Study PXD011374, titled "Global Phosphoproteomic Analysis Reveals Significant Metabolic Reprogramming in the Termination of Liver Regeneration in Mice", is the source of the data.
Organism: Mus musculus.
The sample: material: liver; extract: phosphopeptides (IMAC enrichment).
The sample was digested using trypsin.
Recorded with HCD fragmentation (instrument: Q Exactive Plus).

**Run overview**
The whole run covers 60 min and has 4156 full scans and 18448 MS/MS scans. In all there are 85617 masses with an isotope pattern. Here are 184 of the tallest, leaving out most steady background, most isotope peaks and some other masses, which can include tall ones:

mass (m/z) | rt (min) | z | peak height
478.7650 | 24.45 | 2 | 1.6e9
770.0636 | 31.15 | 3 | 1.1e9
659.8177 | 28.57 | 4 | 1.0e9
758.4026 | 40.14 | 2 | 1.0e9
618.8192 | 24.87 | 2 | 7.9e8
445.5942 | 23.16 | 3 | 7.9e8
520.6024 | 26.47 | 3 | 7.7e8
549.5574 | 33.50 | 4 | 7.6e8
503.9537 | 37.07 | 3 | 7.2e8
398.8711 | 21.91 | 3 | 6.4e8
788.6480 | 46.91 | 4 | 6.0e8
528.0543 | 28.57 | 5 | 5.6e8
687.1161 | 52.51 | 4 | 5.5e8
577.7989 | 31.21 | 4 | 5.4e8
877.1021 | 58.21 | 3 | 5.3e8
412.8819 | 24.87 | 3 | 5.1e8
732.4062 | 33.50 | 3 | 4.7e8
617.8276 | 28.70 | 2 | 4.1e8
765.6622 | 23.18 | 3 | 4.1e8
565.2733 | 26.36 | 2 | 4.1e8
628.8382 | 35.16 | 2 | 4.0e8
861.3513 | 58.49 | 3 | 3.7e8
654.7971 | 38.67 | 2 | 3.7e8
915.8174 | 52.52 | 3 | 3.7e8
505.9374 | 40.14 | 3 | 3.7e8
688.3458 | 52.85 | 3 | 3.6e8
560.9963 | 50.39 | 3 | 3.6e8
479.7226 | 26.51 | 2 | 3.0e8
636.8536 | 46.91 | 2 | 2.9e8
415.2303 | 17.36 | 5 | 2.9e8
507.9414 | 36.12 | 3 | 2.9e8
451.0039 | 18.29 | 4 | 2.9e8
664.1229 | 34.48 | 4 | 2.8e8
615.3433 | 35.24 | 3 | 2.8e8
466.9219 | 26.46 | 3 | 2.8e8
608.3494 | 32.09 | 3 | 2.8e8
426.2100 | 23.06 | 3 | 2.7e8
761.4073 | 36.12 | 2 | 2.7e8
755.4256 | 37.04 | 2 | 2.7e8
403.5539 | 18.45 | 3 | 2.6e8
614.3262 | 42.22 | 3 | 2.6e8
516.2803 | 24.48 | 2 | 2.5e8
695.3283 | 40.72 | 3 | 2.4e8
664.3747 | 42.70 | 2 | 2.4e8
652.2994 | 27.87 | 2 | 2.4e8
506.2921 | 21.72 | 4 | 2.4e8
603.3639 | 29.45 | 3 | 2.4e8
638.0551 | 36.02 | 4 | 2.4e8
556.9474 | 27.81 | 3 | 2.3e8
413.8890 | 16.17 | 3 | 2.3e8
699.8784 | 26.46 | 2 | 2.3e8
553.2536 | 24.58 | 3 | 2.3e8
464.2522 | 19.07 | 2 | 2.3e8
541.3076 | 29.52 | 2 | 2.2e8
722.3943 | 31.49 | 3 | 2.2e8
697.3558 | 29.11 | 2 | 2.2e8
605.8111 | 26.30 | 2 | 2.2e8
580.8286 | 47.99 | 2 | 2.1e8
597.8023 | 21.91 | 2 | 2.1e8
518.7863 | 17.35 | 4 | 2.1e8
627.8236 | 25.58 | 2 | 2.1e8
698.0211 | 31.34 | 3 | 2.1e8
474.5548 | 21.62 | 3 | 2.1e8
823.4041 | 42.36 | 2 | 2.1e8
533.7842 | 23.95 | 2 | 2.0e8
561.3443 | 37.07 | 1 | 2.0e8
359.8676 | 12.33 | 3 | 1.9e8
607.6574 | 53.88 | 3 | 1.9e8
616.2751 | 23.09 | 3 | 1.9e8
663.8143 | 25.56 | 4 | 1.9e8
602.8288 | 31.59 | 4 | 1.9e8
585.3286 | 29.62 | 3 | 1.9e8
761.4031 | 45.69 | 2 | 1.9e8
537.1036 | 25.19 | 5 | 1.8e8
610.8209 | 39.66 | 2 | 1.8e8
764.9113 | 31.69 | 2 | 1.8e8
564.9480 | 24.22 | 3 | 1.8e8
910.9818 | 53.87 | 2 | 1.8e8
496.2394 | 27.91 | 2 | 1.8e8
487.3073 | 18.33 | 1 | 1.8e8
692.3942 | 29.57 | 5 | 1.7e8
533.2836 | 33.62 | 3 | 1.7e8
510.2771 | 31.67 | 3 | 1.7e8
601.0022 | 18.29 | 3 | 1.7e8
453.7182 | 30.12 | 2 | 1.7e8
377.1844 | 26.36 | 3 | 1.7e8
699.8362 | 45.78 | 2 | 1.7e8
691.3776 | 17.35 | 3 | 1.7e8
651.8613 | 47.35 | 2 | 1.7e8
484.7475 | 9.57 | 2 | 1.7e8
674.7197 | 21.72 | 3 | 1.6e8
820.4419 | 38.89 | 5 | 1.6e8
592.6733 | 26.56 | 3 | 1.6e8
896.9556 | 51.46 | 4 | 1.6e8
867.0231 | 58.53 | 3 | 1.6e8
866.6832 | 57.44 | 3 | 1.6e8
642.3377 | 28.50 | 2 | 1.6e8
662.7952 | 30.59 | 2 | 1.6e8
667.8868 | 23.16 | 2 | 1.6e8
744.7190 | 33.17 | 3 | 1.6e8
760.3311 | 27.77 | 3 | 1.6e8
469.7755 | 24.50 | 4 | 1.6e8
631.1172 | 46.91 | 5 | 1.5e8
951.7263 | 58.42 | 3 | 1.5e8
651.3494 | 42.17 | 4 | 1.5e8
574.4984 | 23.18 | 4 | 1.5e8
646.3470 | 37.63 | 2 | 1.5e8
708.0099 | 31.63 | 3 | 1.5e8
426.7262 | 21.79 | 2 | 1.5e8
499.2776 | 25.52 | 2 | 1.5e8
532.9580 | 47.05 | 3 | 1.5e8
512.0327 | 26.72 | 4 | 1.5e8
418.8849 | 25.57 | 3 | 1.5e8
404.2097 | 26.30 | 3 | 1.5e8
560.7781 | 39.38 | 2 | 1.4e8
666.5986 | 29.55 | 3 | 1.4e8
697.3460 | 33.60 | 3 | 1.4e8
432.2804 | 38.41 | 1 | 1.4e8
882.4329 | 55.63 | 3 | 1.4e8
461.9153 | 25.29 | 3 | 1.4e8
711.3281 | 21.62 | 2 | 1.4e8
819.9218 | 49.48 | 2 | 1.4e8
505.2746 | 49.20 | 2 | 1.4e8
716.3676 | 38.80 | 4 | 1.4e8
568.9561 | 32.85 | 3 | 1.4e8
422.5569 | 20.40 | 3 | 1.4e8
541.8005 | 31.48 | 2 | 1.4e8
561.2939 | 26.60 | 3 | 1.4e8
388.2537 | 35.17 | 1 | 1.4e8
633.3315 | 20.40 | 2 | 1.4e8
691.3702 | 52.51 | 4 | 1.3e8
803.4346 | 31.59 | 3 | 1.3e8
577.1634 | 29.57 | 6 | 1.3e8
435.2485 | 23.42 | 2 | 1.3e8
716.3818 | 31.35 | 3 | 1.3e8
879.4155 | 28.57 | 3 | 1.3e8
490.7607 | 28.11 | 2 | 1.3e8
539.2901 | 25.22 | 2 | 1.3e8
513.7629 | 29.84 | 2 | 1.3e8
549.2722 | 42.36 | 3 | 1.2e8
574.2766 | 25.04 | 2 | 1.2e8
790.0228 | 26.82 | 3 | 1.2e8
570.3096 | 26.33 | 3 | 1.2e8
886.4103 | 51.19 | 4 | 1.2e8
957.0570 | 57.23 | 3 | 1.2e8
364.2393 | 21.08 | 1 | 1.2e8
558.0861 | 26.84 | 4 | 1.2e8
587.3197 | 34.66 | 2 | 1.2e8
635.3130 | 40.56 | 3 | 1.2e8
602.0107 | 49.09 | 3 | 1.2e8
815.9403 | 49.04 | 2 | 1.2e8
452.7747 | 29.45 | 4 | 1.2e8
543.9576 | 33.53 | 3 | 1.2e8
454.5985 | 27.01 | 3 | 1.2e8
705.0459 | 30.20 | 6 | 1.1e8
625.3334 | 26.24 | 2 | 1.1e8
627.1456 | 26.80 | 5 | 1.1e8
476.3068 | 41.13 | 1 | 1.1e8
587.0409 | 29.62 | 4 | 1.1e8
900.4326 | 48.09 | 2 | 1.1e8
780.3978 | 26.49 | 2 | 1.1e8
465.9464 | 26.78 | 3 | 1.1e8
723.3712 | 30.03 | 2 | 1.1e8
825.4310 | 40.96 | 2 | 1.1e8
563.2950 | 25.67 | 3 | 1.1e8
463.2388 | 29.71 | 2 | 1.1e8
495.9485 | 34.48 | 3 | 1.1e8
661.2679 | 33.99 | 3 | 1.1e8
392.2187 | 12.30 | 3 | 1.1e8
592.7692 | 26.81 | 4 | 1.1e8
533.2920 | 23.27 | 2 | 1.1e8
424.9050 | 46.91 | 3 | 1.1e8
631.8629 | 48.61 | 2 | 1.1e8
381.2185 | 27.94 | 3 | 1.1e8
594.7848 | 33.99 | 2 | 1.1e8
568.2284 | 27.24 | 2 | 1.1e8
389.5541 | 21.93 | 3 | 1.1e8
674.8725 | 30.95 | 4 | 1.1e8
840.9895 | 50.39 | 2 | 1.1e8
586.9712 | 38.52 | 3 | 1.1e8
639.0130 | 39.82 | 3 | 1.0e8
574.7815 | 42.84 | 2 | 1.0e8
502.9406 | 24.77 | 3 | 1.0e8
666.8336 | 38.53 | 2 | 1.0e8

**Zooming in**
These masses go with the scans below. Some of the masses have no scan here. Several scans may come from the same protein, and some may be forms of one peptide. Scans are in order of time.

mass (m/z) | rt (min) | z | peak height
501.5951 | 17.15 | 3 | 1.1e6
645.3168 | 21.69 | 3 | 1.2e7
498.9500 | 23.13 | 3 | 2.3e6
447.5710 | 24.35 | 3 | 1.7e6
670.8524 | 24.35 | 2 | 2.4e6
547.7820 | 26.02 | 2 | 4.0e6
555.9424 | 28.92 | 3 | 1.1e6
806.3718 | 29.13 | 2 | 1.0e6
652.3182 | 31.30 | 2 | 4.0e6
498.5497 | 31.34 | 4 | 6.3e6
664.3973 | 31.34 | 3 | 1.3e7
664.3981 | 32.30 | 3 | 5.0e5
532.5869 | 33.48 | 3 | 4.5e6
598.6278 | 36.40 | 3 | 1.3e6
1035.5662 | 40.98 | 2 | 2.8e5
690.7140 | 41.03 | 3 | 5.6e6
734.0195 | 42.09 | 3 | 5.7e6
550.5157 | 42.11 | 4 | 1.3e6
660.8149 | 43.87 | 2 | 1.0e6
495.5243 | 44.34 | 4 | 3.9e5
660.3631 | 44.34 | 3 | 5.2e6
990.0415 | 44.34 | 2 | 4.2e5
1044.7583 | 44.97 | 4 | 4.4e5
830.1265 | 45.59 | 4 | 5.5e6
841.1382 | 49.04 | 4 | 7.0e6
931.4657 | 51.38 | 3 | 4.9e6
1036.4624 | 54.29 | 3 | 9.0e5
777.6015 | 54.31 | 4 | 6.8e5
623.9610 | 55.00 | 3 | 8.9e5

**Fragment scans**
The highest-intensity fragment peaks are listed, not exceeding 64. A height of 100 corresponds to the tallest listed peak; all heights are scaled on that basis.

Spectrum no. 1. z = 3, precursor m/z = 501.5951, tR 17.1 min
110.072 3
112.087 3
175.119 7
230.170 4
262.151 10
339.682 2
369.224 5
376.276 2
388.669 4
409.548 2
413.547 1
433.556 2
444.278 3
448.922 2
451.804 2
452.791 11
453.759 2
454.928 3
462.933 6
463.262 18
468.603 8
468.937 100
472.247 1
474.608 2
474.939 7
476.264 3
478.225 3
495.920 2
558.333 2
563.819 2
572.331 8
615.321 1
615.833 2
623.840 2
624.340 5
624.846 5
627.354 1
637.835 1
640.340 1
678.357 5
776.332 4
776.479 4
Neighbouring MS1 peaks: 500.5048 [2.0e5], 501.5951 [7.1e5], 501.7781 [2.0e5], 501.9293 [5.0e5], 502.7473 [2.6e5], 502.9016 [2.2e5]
Top candidate: (tmt)-K(tmt)S(ph)RDSESR
Assignment confidence: fairly confident
Not ruled out: (tmt)-K(tmt)SRDS(ph)ESR [doubtful]
Too few site-determining ions to place the modification firmly.
From: Scaffold attachment factor B1 (Safb, D3YXK2)
Fragment annotation (best match): 112.087 = immonium R-NH3, 175.119 = y1, 230.170 = whole tag, 262.151 = y2, 468.937 = p-H3PO4 3+, 478.225 = y4, 495.920 = p-NH3 3+, 572.331 = b6-H3PO4 2+

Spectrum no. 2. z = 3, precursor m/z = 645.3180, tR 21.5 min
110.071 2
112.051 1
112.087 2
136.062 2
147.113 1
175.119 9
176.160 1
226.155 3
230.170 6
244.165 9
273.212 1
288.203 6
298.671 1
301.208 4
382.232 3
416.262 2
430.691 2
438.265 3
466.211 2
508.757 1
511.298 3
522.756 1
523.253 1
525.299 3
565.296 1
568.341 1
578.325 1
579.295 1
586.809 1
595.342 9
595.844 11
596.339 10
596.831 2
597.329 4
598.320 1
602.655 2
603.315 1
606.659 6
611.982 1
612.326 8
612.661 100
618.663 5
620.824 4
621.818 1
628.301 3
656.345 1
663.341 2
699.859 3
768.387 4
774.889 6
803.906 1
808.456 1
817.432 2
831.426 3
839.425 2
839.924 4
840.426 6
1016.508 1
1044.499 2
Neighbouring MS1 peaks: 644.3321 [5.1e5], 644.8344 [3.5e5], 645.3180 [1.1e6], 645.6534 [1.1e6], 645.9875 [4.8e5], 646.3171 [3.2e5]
Top candidate: (tmt)-AHSAPGSGTSSRPGS(ph)IR
Assignment confidence: leaning
From: Kinesin-like protein KIFC3 (Kifc3, O35231), if the peptide is right
Fragment annotation: 110.071 = immonium H, 112.087 = immonium R-NH3, 175.119 = y1, 230.170 = whole tag, 273.212 = a1, 288.203 = y2, 298.671 = b4 2+, 301.208 = b1, 438.265 = b2, 511.298 = y5-H3PO4, 525.299 = b3, 568.341 = a4, 578.325 = b4-H2O, 596.339 = b4, 612.661 = p-H3PO4 3+, 620.824 = y13-H3PO4 2+, 656.345 = y14-H3PO4 2+, 663.341 = b12 2+, 699.859 = y15-H3PO4 2+, 768.387 = y16-H3PO4 2+, 774.889 = b15-H3PO4 2+, 831.426 = b16-H3PO4 2+

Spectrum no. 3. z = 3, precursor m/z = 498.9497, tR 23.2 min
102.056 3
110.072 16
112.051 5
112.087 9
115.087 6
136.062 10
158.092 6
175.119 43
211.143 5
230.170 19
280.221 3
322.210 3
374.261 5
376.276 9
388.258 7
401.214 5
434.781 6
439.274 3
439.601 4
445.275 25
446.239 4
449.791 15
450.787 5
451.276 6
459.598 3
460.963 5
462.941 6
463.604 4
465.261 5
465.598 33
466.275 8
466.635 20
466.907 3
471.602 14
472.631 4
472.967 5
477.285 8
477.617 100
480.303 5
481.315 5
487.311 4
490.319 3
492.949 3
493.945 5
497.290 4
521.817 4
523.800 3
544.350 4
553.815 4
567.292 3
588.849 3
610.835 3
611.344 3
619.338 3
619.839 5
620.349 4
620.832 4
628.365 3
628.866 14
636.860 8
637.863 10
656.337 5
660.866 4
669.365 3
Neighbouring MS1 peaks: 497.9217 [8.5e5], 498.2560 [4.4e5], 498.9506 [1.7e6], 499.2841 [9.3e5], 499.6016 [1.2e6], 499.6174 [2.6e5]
Top candidate: (tmt)-K(tmt)STPSM(ox)VDR
Assignment confidence: fairly confident
From: Tetratricopeptide repeat protein 39C (Ttc39c, Q8VE09)
Fragment annotation: 112.087 = immonium R-NH3, 158.092 = y1-NH3, 175.119 = y1, 230.170 = whole tag, 388.258 = b3 2+, 477.617 = p-CH4SO 3+, 480.303 = b5 2+, 492.949 = p-H2O 3+, 553.815 = b6 2+, 656.337 = y6-CH4SO, 660.866 = b8 2+

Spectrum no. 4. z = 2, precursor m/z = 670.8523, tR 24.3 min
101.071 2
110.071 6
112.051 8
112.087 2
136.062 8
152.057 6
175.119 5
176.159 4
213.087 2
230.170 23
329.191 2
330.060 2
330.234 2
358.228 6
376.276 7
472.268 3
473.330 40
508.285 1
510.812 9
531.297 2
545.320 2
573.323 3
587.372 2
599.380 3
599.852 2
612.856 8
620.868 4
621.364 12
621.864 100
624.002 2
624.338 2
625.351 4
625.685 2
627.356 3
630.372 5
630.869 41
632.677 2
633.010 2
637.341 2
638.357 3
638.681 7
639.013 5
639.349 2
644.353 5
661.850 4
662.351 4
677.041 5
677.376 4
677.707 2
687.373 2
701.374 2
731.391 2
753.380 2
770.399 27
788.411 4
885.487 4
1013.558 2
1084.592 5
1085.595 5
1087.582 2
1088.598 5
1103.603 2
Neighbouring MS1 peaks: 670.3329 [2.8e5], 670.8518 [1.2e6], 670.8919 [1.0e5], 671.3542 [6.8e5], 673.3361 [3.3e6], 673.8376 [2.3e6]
Top candidate: (tmt)-QNTAGS(ph)PK(tmt)
Assignment confidence: confident
From: Partitioning defective 3 homolog (Pard3, Q99NH2)
Fragment annotation: 101.071 = immonium Q, 230.170 = whole tag, 330.234 = a1, 358.228 = b1, 376.276 = y1, 472.268 = b2, 473.330 = y2, 545.320 = a3, 573.323 = b3, 599.380 = y4-H3PO4, 621.864 = p-H3PO4 2+, 644.353 = b4, 661.850 = p-H2O 2+, 662.351 = p-NH3 2+, 701.374 = b5, 770.399 = b6-H3PO4, 885.487 = y7-H3PO4

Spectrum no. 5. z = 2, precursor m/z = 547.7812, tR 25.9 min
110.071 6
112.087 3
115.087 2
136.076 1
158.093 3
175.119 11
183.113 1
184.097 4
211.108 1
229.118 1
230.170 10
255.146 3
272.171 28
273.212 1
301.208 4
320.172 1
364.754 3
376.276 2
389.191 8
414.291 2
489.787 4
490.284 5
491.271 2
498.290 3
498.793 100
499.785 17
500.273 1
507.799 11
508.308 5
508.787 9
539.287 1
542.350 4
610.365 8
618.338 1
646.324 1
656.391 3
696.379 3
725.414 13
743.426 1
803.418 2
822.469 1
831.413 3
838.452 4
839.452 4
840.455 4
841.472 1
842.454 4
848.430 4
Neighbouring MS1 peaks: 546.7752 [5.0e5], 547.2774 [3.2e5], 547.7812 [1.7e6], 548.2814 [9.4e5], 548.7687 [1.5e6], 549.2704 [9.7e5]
Top candidate: (tmt)-ALQNS(ph)PR
Assignment confidence: confident
From: Transcriptional regulator ERG (Erg, P81270)
Fragment annotation: 112.087 = immonium R-NH3, 158.093 = y1-NH3, 175.119 = y1, 230.170 = whole tag, 255.146 = y2-NH3, 272.171 = y2, 273.212 = a1, 301.208 = b1, 414.291 = b2, 498.793 = p-H3PO4 2+, 542.350 = b3, 656.391 = b4, 696.379 = y6-H3PO4, 725.414 = b5-H3PO4, 822.469 = b6-H3PO4

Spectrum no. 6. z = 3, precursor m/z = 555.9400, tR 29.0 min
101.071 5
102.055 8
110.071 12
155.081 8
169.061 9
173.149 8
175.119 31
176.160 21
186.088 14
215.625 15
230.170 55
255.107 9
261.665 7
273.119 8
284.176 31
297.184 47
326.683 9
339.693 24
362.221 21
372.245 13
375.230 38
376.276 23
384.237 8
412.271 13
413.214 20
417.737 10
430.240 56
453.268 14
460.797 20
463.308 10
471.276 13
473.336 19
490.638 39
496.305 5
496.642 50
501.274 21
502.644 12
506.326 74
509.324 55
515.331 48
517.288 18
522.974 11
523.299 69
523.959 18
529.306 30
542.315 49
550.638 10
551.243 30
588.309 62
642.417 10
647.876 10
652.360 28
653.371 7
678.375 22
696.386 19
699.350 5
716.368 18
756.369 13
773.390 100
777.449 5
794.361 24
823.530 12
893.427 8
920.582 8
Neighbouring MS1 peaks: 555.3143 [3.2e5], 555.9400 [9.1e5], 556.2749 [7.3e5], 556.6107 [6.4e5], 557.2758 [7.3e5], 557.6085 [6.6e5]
Top candidate: (tmt)-AATS(ph)PGVGQSAPGTR
Assignment confidence: leaning
Not ruled out: (tmt)-AAT(ph)SPGVGQSAPGTR [doubtful]
Too few site-determining ions to place the modification firmly.
From: Protein Jade-1 (Jade1, Q6ZPI0)
Fragment annotation (best match): 101.071 = immonium Q, 175.119 = y1, 215.625 = y4 2+, 230.170 = whole tag, 255.107 = int. GQS-H2O, 273.119 = int. GQS, 372.245 = b2, 413.214 = y4-NH3, 430.240 = y4, 501.274 = y5, 542.315 = b4-H3PO4, 588.309 = y6, 696.386 = b6-H3PO4, 716.368 = y7, 756.369 = y8-NH3, 773.390 = y8, 794.361 = b6, 893.427 = b7

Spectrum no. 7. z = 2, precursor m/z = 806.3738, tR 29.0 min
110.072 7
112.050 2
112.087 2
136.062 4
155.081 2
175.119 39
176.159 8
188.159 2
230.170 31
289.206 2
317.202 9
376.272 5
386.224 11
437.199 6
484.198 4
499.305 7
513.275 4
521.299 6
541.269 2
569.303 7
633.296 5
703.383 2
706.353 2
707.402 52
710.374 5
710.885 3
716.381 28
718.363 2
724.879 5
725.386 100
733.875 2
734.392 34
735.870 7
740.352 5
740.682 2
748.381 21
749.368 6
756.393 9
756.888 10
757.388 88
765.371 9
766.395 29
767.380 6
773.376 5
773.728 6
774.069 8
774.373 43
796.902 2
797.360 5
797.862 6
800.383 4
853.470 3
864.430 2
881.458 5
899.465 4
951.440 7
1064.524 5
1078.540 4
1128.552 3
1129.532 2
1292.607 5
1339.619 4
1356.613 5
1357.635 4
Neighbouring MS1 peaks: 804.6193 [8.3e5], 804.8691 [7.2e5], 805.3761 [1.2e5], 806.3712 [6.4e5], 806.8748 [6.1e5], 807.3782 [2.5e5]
Top candidate: (tmt)-SS(ph)LSASHPM(ox)VDR
Assignment confidence: leaning
Not ruled out: (tmt)-S(ph)SLSASHPM(ox)VDR [doubtful]
Too few site-determining ions to place the modification firmly.
From: Partitioning defective 3 homolog (Pard3, Q99NH2)
Fragment annotation (best match): 110.072 = immonium H, 112.087 = immonium R-NH3, 175.119 = y1, 230.170 = whole tag, 289.206 = a1, 317.202 = b1, 386.224 = b2-H3PO4, 484.198 = b2, 499.305 = b3-H3PO4, 569.303 = y5-CH4SO, 633.296 = y5, 757.388 = p-H3PO4 2+, 774.373 = p-CH4SO 2+, 797.360 = p-H2O 2+, 797.862 = p-NH3 2+, 864.430 = y8-CH4SO, 881.458 = b7-H3PO4, 1128.552 = y10

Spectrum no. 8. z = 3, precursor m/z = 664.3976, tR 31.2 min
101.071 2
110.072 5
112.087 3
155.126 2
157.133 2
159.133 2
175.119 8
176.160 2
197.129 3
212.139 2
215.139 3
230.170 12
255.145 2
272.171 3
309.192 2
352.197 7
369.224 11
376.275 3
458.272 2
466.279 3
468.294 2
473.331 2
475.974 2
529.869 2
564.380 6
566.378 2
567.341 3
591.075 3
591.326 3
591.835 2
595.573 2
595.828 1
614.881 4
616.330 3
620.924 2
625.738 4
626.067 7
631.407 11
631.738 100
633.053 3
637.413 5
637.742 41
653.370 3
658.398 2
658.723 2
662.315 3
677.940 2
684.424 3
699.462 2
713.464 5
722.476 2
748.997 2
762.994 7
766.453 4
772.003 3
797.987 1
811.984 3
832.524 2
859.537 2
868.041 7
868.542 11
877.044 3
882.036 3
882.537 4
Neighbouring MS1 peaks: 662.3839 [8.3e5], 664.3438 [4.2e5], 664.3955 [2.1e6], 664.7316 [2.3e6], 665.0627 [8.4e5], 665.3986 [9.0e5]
Top candidate: (tmt)-K(tmt)K(tmt)NS(ph)LNAVPPR
Assignment confidence: confident
From: FYN-binding protein 1 (Fyb1, O35601)
Fragment annotation: 112.087 = immonium R-NH3, 175.119 = y1, 197.129 = int. VP, 230.170 = whole tag, 255.145 = y2-NH3, 272.171 = y2, 352.197 = y3-NH3, 369.224 = y3, 468.294 = y4, 529.869 = b3 2+, 564.380 = b4-H3PO4 2+, 620.924 = b5-H3PO4 2+, 631.738 = p-H3PO4 3+, 653.370 = y6, 658.398 = p-H2O 3+, 658.723 = p-NH3 3+, 677.940 = b6-H3PO4 2+, 713.464 = b7-H3PO4 2+, 762.994 = b8-H3PO4 2+, 766.453 = y7, 811.984 = b8 2+

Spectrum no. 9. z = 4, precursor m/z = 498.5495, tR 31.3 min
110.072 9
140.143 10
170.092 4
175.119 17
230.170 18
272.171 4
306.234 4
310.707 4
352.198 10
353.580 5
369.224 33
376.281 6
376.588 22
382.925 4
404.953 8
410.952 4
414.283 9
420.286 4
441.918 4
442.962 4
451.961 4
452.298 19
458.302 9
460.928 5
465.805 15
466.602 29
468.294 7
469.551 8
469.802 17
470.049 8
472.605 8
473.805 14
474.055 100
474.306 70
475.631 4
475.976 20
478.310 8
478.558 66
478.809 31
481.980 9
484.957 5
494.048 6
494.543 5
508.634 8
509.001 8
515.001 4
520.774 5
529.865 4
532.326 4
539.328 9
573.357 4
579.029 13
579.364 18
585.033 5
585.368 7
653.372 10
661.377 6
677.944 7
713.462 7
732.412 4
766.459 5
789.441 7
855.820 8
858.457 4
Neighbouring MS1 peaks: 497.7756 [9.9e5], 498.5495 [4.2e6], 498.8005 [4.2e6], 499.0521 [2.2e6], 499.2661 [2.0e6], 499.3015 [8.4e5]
The same neutral mass as scan 8, at another charge and at about the same time. Shared peaks include that scan's b3 2+, y1, y2, y3, y4, y6 and y7.
Top candidate: (tmt)-K(tmt)K(tmt)NS(ph)LNAVPPR
Assignment confidence: confident
From: FYN-binding protein 1 (Fyb1, O35601)
Fragment annotation: 175.119 = y1, 230.170 = whole tag, 272.171 = y2, 352.198 = y3-NH3, 353.580 = b3 3+, 369.224 = y3, 468.294 = y4, 474.055 = p-H3PO4 4+, 474.306 = p-H3PO4 4+ M+1, 484.957 = b6 3+, 494.048 = p-H2O 4+, 508.634 = b7 3+, 529.865 = b3 2+, 539.328 = y5, 653.372 = y6, 677.944 = b6-H3PO4 2+, 713.462 = b7-H3PO4 2+, 766.459 = y7

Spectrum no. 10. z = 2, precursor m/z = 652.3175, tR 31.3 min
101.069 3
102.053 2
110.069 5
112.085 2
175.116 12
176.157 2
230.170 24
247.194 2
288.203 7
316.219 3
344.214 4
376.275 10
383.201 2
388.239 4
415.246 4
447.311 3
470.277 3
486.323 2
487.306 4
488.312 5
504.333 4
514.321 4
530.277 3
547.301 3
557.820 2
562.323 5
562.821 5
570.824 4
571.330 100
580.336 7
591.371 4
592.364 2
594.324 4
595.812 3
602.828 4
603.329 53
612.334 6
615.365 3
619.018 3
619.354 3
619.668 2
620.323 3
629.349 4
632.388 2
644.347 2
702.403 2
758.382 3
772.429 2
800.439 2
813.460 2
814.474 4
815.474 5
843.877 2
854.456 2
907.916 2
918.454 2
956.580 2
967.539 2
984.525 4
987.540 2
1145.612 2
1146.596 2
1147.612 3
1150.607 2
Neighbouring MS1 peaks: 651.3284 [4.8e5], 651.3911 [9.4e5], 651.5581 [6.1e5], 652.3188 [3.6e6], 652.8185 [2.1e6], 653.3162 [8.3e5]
Top candidate: (tmt)-NAVTSM(ox)S(ph)IR
Assignment confidence: leaning
Not ruled out: (tmt)-NAVTS(ph)M(ox)SIR [doubtful]
Too few site-determining ions to place the modification firmly.
From: Hyccin (Hycc1, Q6P9N1)
Fragment annotation (best match): 175.116 = y1, 230.170 = whole tag, 288.203 = y2, 316.219 = a1, 344.214 = b1, 415.246 = b2, 486.323 = a3, 514.321 = b3, 603.329 = p-H3PO4 2+, 615.365 = b4, 702.403 = b5, 918.454 = b7-H3PO4
Probably co-isolated: (tmt)-NADVELQQR, charge 2, m/z 651.36; its peaks: 530.277 = b3, 629.349 = b4, 758.382 = b5, 772.429 = y6

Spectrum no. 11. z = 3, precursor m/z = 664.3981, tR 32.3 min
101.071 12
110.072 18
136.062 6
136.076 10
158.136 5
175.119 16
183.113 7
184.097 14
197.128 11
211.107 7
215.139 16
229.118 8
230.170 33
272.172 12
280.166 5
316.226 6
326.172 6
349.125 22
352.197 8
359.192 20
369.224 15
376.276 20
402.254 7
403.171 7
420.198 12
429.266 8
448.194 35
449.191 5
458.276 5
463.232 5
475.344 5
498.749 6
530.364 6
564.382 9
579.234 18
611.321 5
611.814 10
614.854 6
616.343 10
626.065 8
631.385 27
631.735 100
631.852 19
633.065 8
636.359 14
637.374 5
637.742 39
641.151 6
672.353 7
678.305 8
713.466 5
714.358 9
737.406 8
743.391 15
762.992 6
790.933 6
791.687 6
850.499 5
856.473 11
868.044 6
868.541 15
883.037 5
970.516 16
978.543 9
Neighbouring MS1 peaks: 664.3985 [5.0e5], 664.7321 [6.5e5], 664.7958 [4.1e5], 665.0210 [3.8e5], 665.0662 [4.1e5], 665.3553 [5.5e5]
The same precursor as scan 8. The peaks in common include scan 8's y1, y2 and y3.
Top candidate: (tmt)-K(tmt)K(tmt)NS(ph)LNAVPPR
Assignment confidence: confident
From: FYN-binding protein 1 (Fyb1, O35601)
Fragment annotation: 175.119 = y1, 230.170 = whole tag, 272.172 = y2, 352.197 = y3-NH3, 369.224 = y3, 564.382 = b4-H3PO4 2+, 631.735 = p-H3PO4 3+, 636.359 = y6-NH3, 713.466 = b7-H3PO4 2+, 762.992 = b8-H3PO4 2+

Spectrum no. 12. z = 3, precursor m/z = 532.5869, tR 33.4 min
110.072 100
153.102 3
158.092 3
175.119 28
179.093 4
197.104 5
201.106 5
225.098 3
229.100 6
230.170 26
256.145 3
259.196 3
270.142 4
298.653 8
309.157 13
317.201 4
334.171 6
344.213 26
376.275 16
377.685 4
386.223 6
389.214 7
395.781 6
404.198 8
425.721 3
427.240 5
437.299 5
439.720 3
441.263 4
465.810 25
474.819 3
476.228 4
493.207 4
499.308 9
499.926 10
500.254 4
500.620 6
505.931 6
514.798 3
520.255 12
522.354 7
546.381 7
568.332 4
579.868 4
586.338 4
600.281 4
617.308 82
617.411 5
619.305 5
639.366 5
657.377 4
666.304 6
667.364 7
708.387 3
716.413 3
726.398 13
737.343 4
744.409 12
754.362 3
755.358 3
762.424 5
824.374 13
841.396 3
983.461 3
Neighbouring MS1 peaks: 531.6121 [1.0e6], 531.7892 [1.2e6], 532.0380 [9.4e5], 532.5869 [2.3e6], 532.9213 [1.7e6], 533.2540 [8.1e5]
Top candidate: (tmt)-SS(ph)LSASHPMVDR
Assignment confidence: fairly confident
Not ruled out: (tmt)-S(ph)SLSASHPMVDR [doubtful]
Too few site-determining ions to place the modification firmly.
From: Partitioning defective 3 homolog (Pard3, Q99NH2)
Fragment annotation (best match): 110.072 = immonium H, 158.092 = y1-NH3, 175.119 = y1, 197.104 = int. SH-CO, 201.106 = int. PM-CO, 225.098 = int. SH, 229.100 = int. PM, 230.170 = whole tag, 309.157 = y5 2+, 317.201 = b1, 377.685 = y6 2+, 386.223 = b2-H3PO4, 389.214 = y3, 499.308 = b3-H3PO4, 499.926 = p-H3PO4 3+, 520.255 = y4, 586.338 = b4-H3PO4, 600.281 = y5-NH3, 617.308 = y5, 657.377 = b5-H3PO4, 666.304 = b4-H2O, 737.343 = b5-H2O, 744.409 = b6-H3PO4, 754.362 = y6, 755.358 = b5, 824.374 = b6-H2O, 841.396 = y7

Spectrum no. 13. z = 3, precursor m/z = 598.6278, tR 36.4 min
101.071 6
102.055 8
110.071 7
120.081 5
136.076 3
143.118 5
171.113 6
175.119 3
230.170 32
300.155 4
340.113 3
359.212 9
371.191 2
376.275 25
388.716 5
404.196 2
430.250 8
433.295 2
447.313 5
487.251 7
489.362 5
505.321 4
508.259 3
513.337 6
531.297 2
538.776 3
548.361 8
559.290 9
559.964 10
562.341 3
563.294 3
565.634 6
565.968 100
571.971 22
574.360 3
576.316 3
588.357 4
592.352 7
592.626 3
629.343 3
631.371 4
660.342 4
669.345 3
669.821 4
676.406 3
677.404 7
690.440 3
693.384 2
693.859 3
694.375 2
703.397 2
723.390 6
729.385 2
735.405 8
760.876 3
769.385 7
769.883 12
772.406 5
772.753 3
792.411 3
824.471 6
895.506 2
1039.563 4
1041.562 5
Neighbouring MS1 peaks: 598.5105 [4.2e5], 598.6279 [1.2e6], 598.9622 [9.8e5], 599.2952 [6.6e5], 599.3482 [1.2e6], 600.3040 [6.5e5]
Top candidate: (tmt)-EGFGRQS(ph)MSEK(tmt)
Assignment confidence: confident
From: Partitioning defective 3 homolog (Pard3, Q99NH2)
Fragment annotation: 101.071 = immonium Q, 102.055 = immonium E, 120.081 = immonium F, 230.170 = whole tag, 359.212 = b1, 376.275 = y1, 388.716 = b5 2+, 487.251 = b7-H3PO4 2+, 505.321 = y2, 563.294 = b3, 565.968 = p-H3PO4 3+, 592.352 = y3, 592.626 = p-H2O 3+, 669.345 = y10-H3PO4 2+, 723.390 = y4, 792.411 = y5-H3PO4

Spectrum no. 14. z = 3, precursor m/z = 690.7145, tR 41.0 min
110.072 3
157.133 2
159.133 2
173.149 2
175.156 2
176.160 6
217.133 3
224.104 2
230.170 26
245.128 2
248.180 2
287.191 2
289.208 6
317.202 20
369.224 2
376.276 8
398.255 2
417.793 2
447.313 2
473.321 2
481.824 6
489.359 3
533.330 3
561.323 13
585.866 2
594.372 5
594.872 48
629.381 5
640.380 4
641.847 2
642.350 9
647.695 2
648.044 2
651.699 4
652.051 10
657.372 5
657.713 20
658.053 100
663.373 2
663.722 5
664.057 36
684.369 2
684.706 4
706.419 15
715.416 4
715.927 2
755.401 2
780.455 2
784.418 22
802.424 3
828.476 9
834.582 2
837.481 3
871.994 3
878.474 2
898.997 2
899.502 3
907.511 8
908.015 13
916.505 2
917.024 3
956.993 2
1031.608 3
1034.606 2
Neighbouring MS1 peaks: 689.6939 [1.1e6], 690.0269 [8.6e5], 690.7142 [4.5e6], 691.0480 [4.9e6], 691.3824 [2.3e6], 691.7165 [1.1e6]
Top candidate: (tmt)-SPFPGS(ph)PEQTK(tmt)K(tmt)
Assignment confidence: confident
From: tRNA (guanine-N(7)-)-methyltransferase non-catalytic subunit WDR4 (Wdr4, Q9EP82)
Fragment annotation: 217.133 = int. PF-CO, 230.170 = whole tag, 245.128 = int. PF, 289.208 = a1, 317.202 = b1, 376.276 = y1, 417.793 = y3 2+, 481.824 = y4 2+, 533.330 = a3, 561.323 = b3, 585.866 = y6-H2O 2+, 594.872 = y6 2+, 629.381 = y7-H3PO4 2+, 658.053 = p-H3PO4 3+, 684.706 = p-H2O 3+, 706.419 = y9-H3PO4 2+, 755.401 = y9 2+, 784.418 = b6-H3PO4, 828.476 = y11-H3PO4 2+, 834.582 = y3

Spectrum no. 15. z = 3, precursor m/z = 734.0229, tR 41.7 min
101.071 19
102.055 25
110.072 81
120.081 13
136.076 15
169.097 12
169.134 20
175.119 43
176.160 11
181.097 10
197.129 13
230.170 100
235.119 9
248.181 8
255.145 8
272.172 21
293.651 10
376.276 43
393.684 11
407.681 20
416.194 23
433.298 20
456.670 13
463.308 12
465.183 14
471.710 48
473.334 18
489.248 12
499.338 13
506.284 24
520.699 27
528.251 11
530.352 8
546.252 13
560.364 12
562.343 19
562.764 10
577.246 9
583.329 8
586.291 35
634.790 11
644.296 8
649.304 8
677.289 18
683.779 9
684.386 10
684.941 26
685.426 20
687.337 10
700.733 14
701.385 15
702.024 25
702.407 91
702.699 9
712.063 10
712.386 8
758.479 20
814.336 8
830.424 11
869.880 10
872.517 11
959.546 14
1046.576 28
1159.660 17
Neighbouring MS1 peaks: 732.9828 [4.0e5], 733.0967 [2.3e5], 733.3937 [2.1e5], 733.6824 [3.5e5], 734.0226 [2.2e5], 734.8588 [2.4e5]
Top candidate: (tmt)-S(ph)C(cam)SMHQLSSGIPVPHPR selected as M+1
Assignment confidence: leaning
Not ruled out: (tmt)-SC(cam)S(ph)MHQLSSGIPVPHPR selected as M+1 [doubtful]
Too few site-determining ions to place the modification firmly.
From: Stromal interaction molecule 2 (Stim2, P83093)
Fragment annotation (best match): 101.071 = immonium Q, 110.072 = immonium H, 169.134 = int. PV-CO, 175.119 = y1, 197.129 = int. PV, 230.170 = whole tag, 235.119 = int. PH, 255.145 = y2-NH3, 272.172 = y2, 407.681 = b5-H3PO4 2+, 456.670 = b5 2+, 471.710 = b6-H3PO4 2+, 506.284 = y4, 520.699 = b6 2+, 528.251 = b7-H3PO4 2+, 546.252 = b3-H3PO4, 577.246 = b7 2+, 677.289 = b4-H3PO4, 683.779 = b10-H2O 2+, 702.407 = y6, 872.517 = y8, 959.546 = y9, 1046.576 = y10, 1159.660 = y11

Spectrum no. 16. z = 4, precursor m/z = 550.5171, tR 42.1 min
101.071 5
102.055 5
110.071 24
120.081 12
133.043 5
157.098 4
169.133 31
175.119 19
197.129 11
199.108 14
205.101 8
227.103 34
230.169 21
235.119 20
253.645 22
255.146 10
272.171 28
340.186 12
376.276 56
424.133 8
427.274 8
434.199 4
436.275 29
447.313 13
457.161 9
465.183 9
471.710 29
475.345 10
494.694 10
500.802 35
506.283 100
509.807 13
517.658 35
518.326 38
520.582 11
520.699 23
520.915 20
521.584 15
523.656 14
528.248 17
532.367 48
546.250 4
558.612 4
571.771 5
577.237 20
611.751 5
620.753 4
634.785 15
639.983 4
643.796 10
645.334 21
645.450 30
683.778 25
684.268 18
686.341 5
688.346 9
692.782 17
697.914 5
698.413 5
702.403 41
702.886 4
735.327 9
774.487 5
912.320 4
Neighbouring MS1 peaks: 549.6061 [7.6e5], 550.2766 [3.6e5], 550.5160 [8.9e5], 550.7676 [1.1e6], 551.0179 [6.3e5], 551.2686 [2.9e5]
Top candidate: (tmt)-S(ph)C(cam)SMHQLSSGIPVPHPR
Assignment confidence: tentative
Not ruled out: (tmt)-SC(cam)S(ph)MHQLSSGIPVPHPR [tentative]
Too few site-determining ions to place the modification firmly.
From: Stromal interaction molecule 2 (Stim2, P83093)
Fragment annotation (best match): 101.071 = immonium Q, 110.071 = immonium H, 133.043 = immonium C(cam), 175.119 = y1, 230.169 = whole tag, 253.645 = y4 2+, 255.146 = y2-NH3, 272.171 = y2, 471.710 = b6-H3PO4 2+, 506.283 = y4, 520.699 = b6 2+, 528.248 = b7-H3PO4 2+, 546.250 = p-NH3 4+, 571.771 = b8-H3PO4 2+, 577.237 = b7 2+, 611.751 = b8-H2O 2+, 620.753 = b8 2+, 643.796 = b10-H3PO4 2+, 683.778 = b10-H2O 2+, 684.268 = b10-NH3 2+, 692.782 = b10 2+, 702.403 = y6, 912.320 = b5

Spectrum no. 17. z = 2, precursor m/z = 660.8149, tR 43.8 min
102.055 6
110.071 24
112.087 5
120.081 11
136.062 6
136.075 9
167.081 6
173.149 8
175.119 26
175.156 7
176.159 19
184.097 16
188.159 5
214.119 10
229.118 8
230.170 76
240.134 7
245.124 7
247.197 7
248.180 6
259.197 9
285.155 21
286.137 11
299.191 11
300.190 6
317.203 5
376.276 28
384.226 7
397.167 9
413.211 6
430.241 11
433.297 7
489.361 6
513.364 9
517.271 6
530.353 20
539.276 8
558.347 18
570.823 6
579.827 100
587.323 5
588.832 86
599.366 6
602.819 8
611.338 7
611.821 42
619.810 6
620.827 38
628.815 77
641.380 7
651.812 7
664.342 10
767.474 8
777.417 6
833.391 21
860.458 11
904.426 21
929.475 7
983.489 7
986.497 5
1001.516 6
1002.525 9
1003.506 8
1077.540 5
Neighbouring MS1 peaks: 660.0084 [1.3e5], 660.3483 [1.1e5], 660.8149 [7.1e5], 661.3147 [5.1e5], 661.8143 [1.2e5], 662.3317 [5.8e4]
Top candidate: (tmt)-S(ph)M(ox)IFSPASR
Assignment confidence: fairly confident
From: Stromal interaction molecule 2 (Stim2, P83093)
Fragment annotation: 112.087 = immonium R-NH3, 120.081 = immonium F, 175.119 = y1, 230.170 = whole tag, 245.124 = y2-NH3, 397.167 = b1, 413.211 = y4-NH3, 430.241 = y4, 517.271 = y5, 611.821 = p-H3PO4 2+, 628.815 = p-CH4SO 2+, 651.812 = p-H2O 2+, 664.342 = y6, 777.417 = y7, 860.458 = y8-CH4SO

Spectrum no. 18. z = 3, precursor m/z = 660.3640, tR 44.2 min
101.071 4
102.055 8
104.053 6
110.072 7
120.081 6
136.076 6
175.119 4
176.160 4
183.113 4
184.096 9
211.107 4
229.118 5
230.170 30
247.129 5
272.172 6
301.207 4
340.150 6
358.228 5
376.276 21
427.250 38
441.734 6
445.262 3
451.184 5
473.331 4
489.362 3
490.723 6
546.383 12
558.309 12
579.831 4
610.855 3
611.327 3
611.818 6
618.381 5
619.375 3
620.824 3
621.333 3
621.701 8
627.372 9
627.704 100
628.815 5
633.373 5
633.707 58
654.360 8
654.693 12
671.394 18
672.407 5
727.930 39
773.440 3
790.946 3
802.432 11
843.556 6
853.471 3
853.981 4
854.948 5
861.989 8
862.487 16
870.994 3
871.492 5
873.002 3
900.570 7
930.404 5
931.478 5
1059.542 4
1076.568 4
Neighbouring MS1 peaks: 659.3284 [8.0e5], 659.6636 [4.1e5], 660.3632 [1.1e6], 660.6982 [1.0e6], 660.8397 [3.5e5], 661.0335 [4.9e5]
Top candidate: (tmt)-AGS(ph)PSRDVGPSLGLK(tmt)
Assignment confidence: fairly confident
From: Partitioning defective 3 homolog (Pard3, Q99NH2)
Fragment annotation: 230.170 = whole tag, 301.207 = b1, 358.228 = b2, 376.276 = y1, 427.250 = b3-H3PO4, 441.734 = b7-H3PO4 2+, 489.362 = y2, 490.723 = b7 2+, 546.383 = y3, 611.327 = b5-H3PO4, 611.818 = b11-H3PO4 2+, 627.372 = y10-NH3 2+, 627.704 = p-H3PO4 3+, 654.360 = p-H2O 3+, 654.693 = p-NH3 3+, 727.930 = y12 2+, 790.946 = y14-H3PO4 2+, 802.432 = y13-H2O 2+, 843.556 = y6, 900.570 = y7

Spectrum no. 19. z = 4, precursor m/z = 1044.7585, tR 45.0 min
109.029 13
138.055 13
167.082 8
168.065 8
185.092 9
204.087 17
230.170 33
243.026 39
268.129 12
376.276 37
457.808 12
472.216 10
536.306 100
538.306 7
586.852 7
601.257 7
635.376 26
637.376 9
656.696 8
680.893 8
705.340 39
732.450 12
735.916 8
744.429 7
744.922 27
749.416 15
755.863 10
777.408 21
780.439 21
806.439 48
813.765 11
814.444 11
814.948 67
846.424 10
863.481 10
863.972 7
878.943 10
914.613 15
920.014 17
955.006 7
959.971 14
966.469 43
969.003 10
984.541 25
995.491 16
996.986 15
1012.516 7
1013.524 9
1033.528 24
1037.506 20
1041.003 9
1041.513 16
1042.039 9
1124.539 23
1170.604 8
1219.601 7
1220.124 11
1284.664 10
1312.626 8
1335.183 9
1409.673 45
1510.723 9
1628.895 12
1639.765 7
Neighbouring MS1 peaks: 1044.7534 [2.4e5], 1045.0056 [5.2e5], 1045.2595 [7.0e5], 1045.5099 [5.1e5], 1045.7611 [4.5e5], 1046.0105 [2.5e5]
Top candidate: (tmt)-LK(tmt)VDEETSQAS(ph)PLEGGGSNVETPSTSAC(cam)GNVC(cam)K(tmt)
Assignment confidence: confident
From: S1 RNA-binding domain-containing protein 1 (Srbd1, Q497V5)
Fragment annotation: 167.082 = int. PS-H2O, 185.092 = int. PS, 230.170 = whole tag, 376.276 = y1, 457.808 = b4 2+, 536.306 = y2, 586.852 = b6 2+, 635.376 = y3, 637.376 = b7 2+, 680.893 = b8 2+, 705.340 = y11 2+, 735.916 = b9-H2O 2+, 744.922 = b9 2+, 749.416 = y4, 755.863 = y12 2+, 780.439 = b10 2+, 806.439 = y5, 814.948 = b11-H3PO4 2+, 863.481 = b12-H3PO4 2+, 914.613 = b4, 920.014 = b13-H3PO4 2+, 966.469 = y6, 969.003 = b13 2+, 984.541 = b14-H3PO4 2+, 1033.528 = b14 2+, 1037.506 = y7, 1124.539 = y8, 1170.604 = b19-H3PO4 2+, 1219.601 = b19 2+, 1284.664 = b21-H3PO4 2+, 1312.626 = y10, 1335.183 = b22-H3PO4 2+, 1409.673 = y11, 1510.723 = y12, 1628.895 = b11-H3PO4, 1639.765 = y13

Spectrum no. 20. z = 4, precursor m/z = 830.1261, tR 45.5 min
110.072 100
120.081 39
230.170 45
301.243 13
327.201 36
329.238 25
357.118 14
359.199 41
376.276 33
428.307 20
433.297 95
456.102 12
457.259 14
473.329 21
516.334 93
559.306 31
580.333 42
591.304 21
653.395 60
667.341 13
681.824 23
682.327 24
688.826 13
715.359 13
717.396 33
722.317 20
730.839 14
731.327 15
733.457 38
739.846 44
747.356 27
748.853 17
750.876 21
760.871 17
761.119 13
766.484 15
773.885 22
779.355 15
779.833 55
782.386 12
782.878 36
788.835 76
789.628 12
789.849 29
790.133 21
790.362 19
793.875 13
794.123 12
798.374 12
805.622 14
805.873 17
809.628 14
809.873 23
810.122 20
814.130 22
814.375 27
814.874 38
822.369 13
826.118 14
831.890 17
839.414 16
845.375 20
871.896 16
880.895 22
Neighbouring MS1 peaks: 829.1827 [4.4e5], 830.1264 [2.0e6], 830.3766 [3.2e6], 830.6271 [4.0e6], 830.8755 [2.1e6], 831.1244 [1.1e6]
Top candidate: unidentified

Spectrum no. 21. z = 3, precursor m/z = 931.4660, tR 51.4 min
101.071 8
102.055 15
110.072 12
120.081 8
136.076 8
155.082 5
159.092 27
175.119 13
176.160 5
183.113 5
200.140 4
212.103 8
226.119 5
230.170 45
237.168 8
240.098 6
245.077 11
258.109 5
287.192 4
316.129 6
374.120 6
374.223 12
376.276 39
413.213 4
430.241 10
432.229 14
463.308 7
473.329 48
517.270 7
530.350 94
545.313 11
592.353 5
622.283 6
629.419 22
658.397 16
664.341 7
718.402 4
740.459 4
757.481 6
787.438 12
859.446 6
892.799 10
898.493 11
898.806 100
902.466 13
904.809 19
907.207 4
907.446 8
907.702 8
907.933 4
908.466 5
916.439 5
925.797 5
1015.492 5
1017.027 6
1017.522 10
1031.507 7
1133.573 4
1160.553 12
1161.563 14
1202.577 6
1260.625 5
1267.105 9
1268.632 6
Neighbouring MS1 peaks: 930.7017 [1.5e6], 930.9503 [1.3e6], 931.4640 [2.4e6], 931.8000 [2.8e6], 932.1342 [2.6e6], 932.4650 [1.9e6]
Against scan 17, the neutral mass is about 1471.76 Da heavier. Shared peaks include scan 17's y1, y4, y5 and y6.
Top candidate: (tmt)-GSPEC(cam)VGLTETK(tmt)S(ph)MIFSPASR
Assignment confidence: leaning
Not ruled out: (tmt)-GSPEC(cam)VGLTET(ph)K(tmt)SMIFSPASR [doubtful]; (tmt)-GSPEC(cam)VGLT(ph)ETK(tmt)SMIFSPASR [doubtful]
Too few site-determining ions to place the modification firmly.
From: Stromal interaction molecule 2 (Stim2, P83093)
Fragment annotation (best match): 102.055 = immonium E, 120.081 = immonium F, 175.119 = y1, 230.170 = whole tag, 287.192 = b1, 374.223 = b2, 413.213 = y4-NH3, 430.241 = y4, 517.270 = y5, 664.341 = y6, 718.402 = y11-H3PO4 2+, 898.806 = p-H3PO4 3+, 908.466 = y8, 916.439 = b7, 925.797 = p-NH3 3+, 1017.027 = y16 2+, 1017.522 = y16 2+ M+1, 1161.563 = y18 2+

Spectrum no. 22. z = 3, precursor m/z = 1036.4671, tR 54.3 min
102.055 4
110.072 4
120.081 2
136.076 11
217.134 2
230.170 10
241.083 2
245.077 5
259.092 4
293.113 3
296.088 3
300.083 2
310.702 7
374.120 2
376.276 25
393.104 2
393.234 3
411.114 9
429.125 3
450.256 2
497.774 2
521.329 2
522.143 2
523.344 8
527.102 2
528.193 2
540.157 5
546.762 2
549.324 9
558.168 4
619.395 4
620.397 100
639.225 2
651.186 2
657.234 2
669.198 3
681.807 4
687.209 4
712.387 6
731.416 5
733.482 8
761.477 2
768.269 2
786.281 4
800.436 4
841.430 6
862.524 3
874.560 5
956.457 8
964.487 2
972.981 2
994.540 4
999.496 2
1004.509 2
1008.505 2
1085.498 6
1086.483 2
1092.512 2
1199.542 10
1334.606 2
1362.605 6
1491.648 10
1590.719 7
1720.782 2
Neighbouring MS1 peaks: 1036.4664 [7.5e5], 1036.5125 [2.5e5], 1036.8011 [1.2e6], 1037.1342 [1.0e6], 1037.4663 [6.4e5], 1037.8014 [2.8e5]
Top candidate: (tmt)-YGVYEDENYEVES(ph)DDEEIPFK(tmt)
Assignment confidence: confident
From: RING finger protein 113A (Rnf113a2, Q9D7A3)
Fragment annotation: 102.055 = immonium E, 120.081 = immonium F, 136.076 = immonium Y, 230.170 = whole tag, 241.083 = int. EE-H2O, 245.077 = int. ED, 259.092 = int. EE, 293.113 = int. YE, 310.702 = y3 2+, 374.120 = int. EDE, 376.276 = y1, 393.234 = b1, 450.256 = b2, 521.329 = a3, 523.344 = y2, 527.102 = int. ES(ph)DD, 549.324 = b3, 620.397 = y3, 712.387 = b4, 733.482 = y4, 841.430 = b5, 862.524 = y5, 956.457 = b6, 1085.498 = b7, 1199.542 = b8, 1334.606 = a9, 1362.605 = b9, 1491.648 = b10, 1590.719 = b11

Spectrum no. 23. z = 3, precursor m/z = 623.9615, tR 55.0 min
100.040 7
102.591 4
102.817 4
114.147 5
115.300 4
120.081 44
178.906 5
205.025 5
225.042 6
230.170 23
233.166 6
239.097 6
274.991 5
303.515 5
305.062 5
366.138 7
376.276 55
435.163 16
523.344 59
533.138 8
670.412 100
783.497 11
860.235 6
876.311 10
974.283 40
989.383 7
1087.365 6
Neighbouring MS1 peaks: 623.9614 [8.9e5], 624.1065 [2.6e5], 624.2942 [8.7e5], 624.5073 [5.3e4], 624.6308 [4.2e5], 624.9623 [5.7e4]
Top candidate: (ac)-GEHS(ph)PDDNIIFFK(tmt)
Assignment confidence: confident
From: Metal regulatory transcription factor 1 (Mtf1, Q07243)
Fragment annotation: 100.040 = b1, 120.081 = immonium F, 230.170 = whole tag, 305.062 = int. HS(ph), 366.138 = b3, 376.276 = y1, 435.163 = b4-H3PO4, 523.344 = y2, 533.138 = b4, 670.412 = y3, 783.497 = y4, 860.235 = b7, 876.311 = b8-H3PO4, 974.283 = b8, 989.383 = b9-H3PO4, 1087.365 = b9

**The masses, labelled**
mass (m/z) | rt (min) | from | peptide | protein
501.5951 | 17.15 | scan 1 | (tmt)-K(tmt)S(ph)RDSESR (site uncertain) | Safb
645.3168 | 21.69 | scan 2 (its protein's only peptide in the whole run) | (tmt)-AHSAPGSGTSSRPGS(ph)IR (uncertain) | Kifc3, if the peptide is right (rests on one peptide)
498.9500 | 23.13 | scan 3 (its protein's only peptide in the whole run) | (tmt)-K(tmt)STPSM(ox)VDR | Ttc39c (rests on one peptide)
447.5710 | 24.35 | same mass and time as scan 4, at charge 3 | (tmt)-QNTAGS(ph)PK(tmt) | Pard3
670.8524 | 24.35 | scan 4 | (tmt)-QNTAGS(ph)PK(tmt) | Pard3
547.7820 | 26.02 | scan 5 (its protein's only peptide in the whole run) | (tmt)-ALQNS(ph)PR | Erg (rests on one peptide)
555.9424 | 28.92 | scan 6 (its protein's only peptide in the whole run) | (tmt)-AATS(ph)PGVGQSAPGTR (site uncertain) | Jade1 (rests on one peptide)
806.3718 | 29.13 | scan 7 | (tmt)-SS(ph)LSASHPM(ox)VDR (site uncertain) | Pard3
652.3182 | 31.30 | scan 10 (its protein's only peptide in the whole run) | (tmt)-NAVTSM(ox)S(ph)IR (site uncertain) | Hycc1 (rests on one peptide)
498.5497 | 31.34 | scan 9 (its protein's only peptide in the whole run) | (tmt)-K(tmt)K(tmt)NS(ph)LNAVPPR | Fyb1 (rests on one peptide)
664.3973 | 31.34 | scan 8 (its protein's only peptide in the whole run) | (tmt)-K(tmt)K(tmt)NS(ph)LNAVPPR | Fyb1 (rests on one peptide)
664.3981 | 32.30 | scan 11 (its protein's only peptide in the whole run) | (tmt)-K(tmt)K(tmt)NS(ph)LNAVPPR | Fyb1 (rests on one peptide)
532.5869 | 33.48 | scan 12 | (tmt)-SS(ph)LSASHPMVDR (site uncertain) | Pard3
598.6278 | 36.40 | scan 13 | (tmt)-EGFGRQS(ph)MSEK(tmt) | Pard3
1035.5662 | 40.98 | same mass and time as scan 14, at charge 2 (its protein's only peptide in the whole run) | (tmt)-SPFPGS(ph)PEQTK(tmt)K(tmt) | Wdr4 (rests on one peptide)
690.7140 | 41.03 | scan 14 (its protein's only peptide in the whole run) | (tmt)-SPFPGS(ph)PEQTK(tmt)K(tmt) | Wdr4 (rests on one peptide)
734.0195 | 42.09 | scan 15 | (tmt)-S(ph)C(cam)SMHQLSSGIPVPHPR selected as M+1 (site uncertain) | Stim2
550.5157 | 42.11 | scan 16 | (tmt)-S(ph)C(cam)SMHQLSSGIPVPHPR (site uncertain) | Stim2
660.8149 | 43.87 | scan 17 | (tmt)-S(ph)M(ox)IFSPASR | Stim2
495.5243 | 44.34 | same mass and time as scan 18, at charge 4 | (tmt)-AGS(ph)PSRDVGPSLGLK(tmt) | Pard3
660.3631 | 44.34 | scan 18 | (tmt)-AGS(ph)PSRDVGPSLGLK(tmt) | Pard3
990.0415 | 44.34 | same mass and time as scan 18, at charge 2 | (tmt)-AGS(ph)PSRDVGPSLGLK(tmt) | Pard3
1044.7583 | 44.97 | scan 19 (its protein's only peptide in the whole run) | (tmt)-LK(tmt)VDEETSQAS(ph)PLEGGGSNVETPSTSAC(cam)GNVC(cam)K(tmt) | Srbd1 (rests on one peptide)
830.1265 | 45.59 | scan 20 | unknown | -
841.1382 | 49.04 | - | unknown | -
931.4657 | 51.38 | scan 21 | (tmt)-GSPEC(cam)VGLTETK(tmt)S(ph)MIFSPASR (site uncertain) | Stim2
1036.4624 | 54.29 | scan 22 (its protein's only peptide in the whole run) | (tmt)-YGVYEDENYEVES(ph)DDEEIPFK(tmt) | Rnf113a2 (rests on one peptide)
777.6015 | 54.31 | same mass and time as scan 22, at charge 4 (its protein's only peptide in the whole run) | (tmt)-YGVYEDENYEVES(ph)DDEEIPFK(tmt) | Rnf113a2 (rests on one peptide)
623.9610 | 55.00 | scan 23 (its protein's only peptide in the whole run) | (ac)-GEHS(ph)PDDNIIFFK(tmt) | Mtf1 (rests on one peptide)

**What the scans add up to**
- Scans 4, 7, 12, 13 and 18: 4 peptides of Partitioning defective 3 homolog (Pard3, Q99NH2). These scans cover residues 182-189, 220-231, 818-828 and 867-881 of its 1333 residues.
- Scans 15, 16, 17 and 21: 3 peptides of Stromal interaction molecule 2 (Stim2, P83093). These scans cover residues 649-669 and 678-694 of its 746 residues.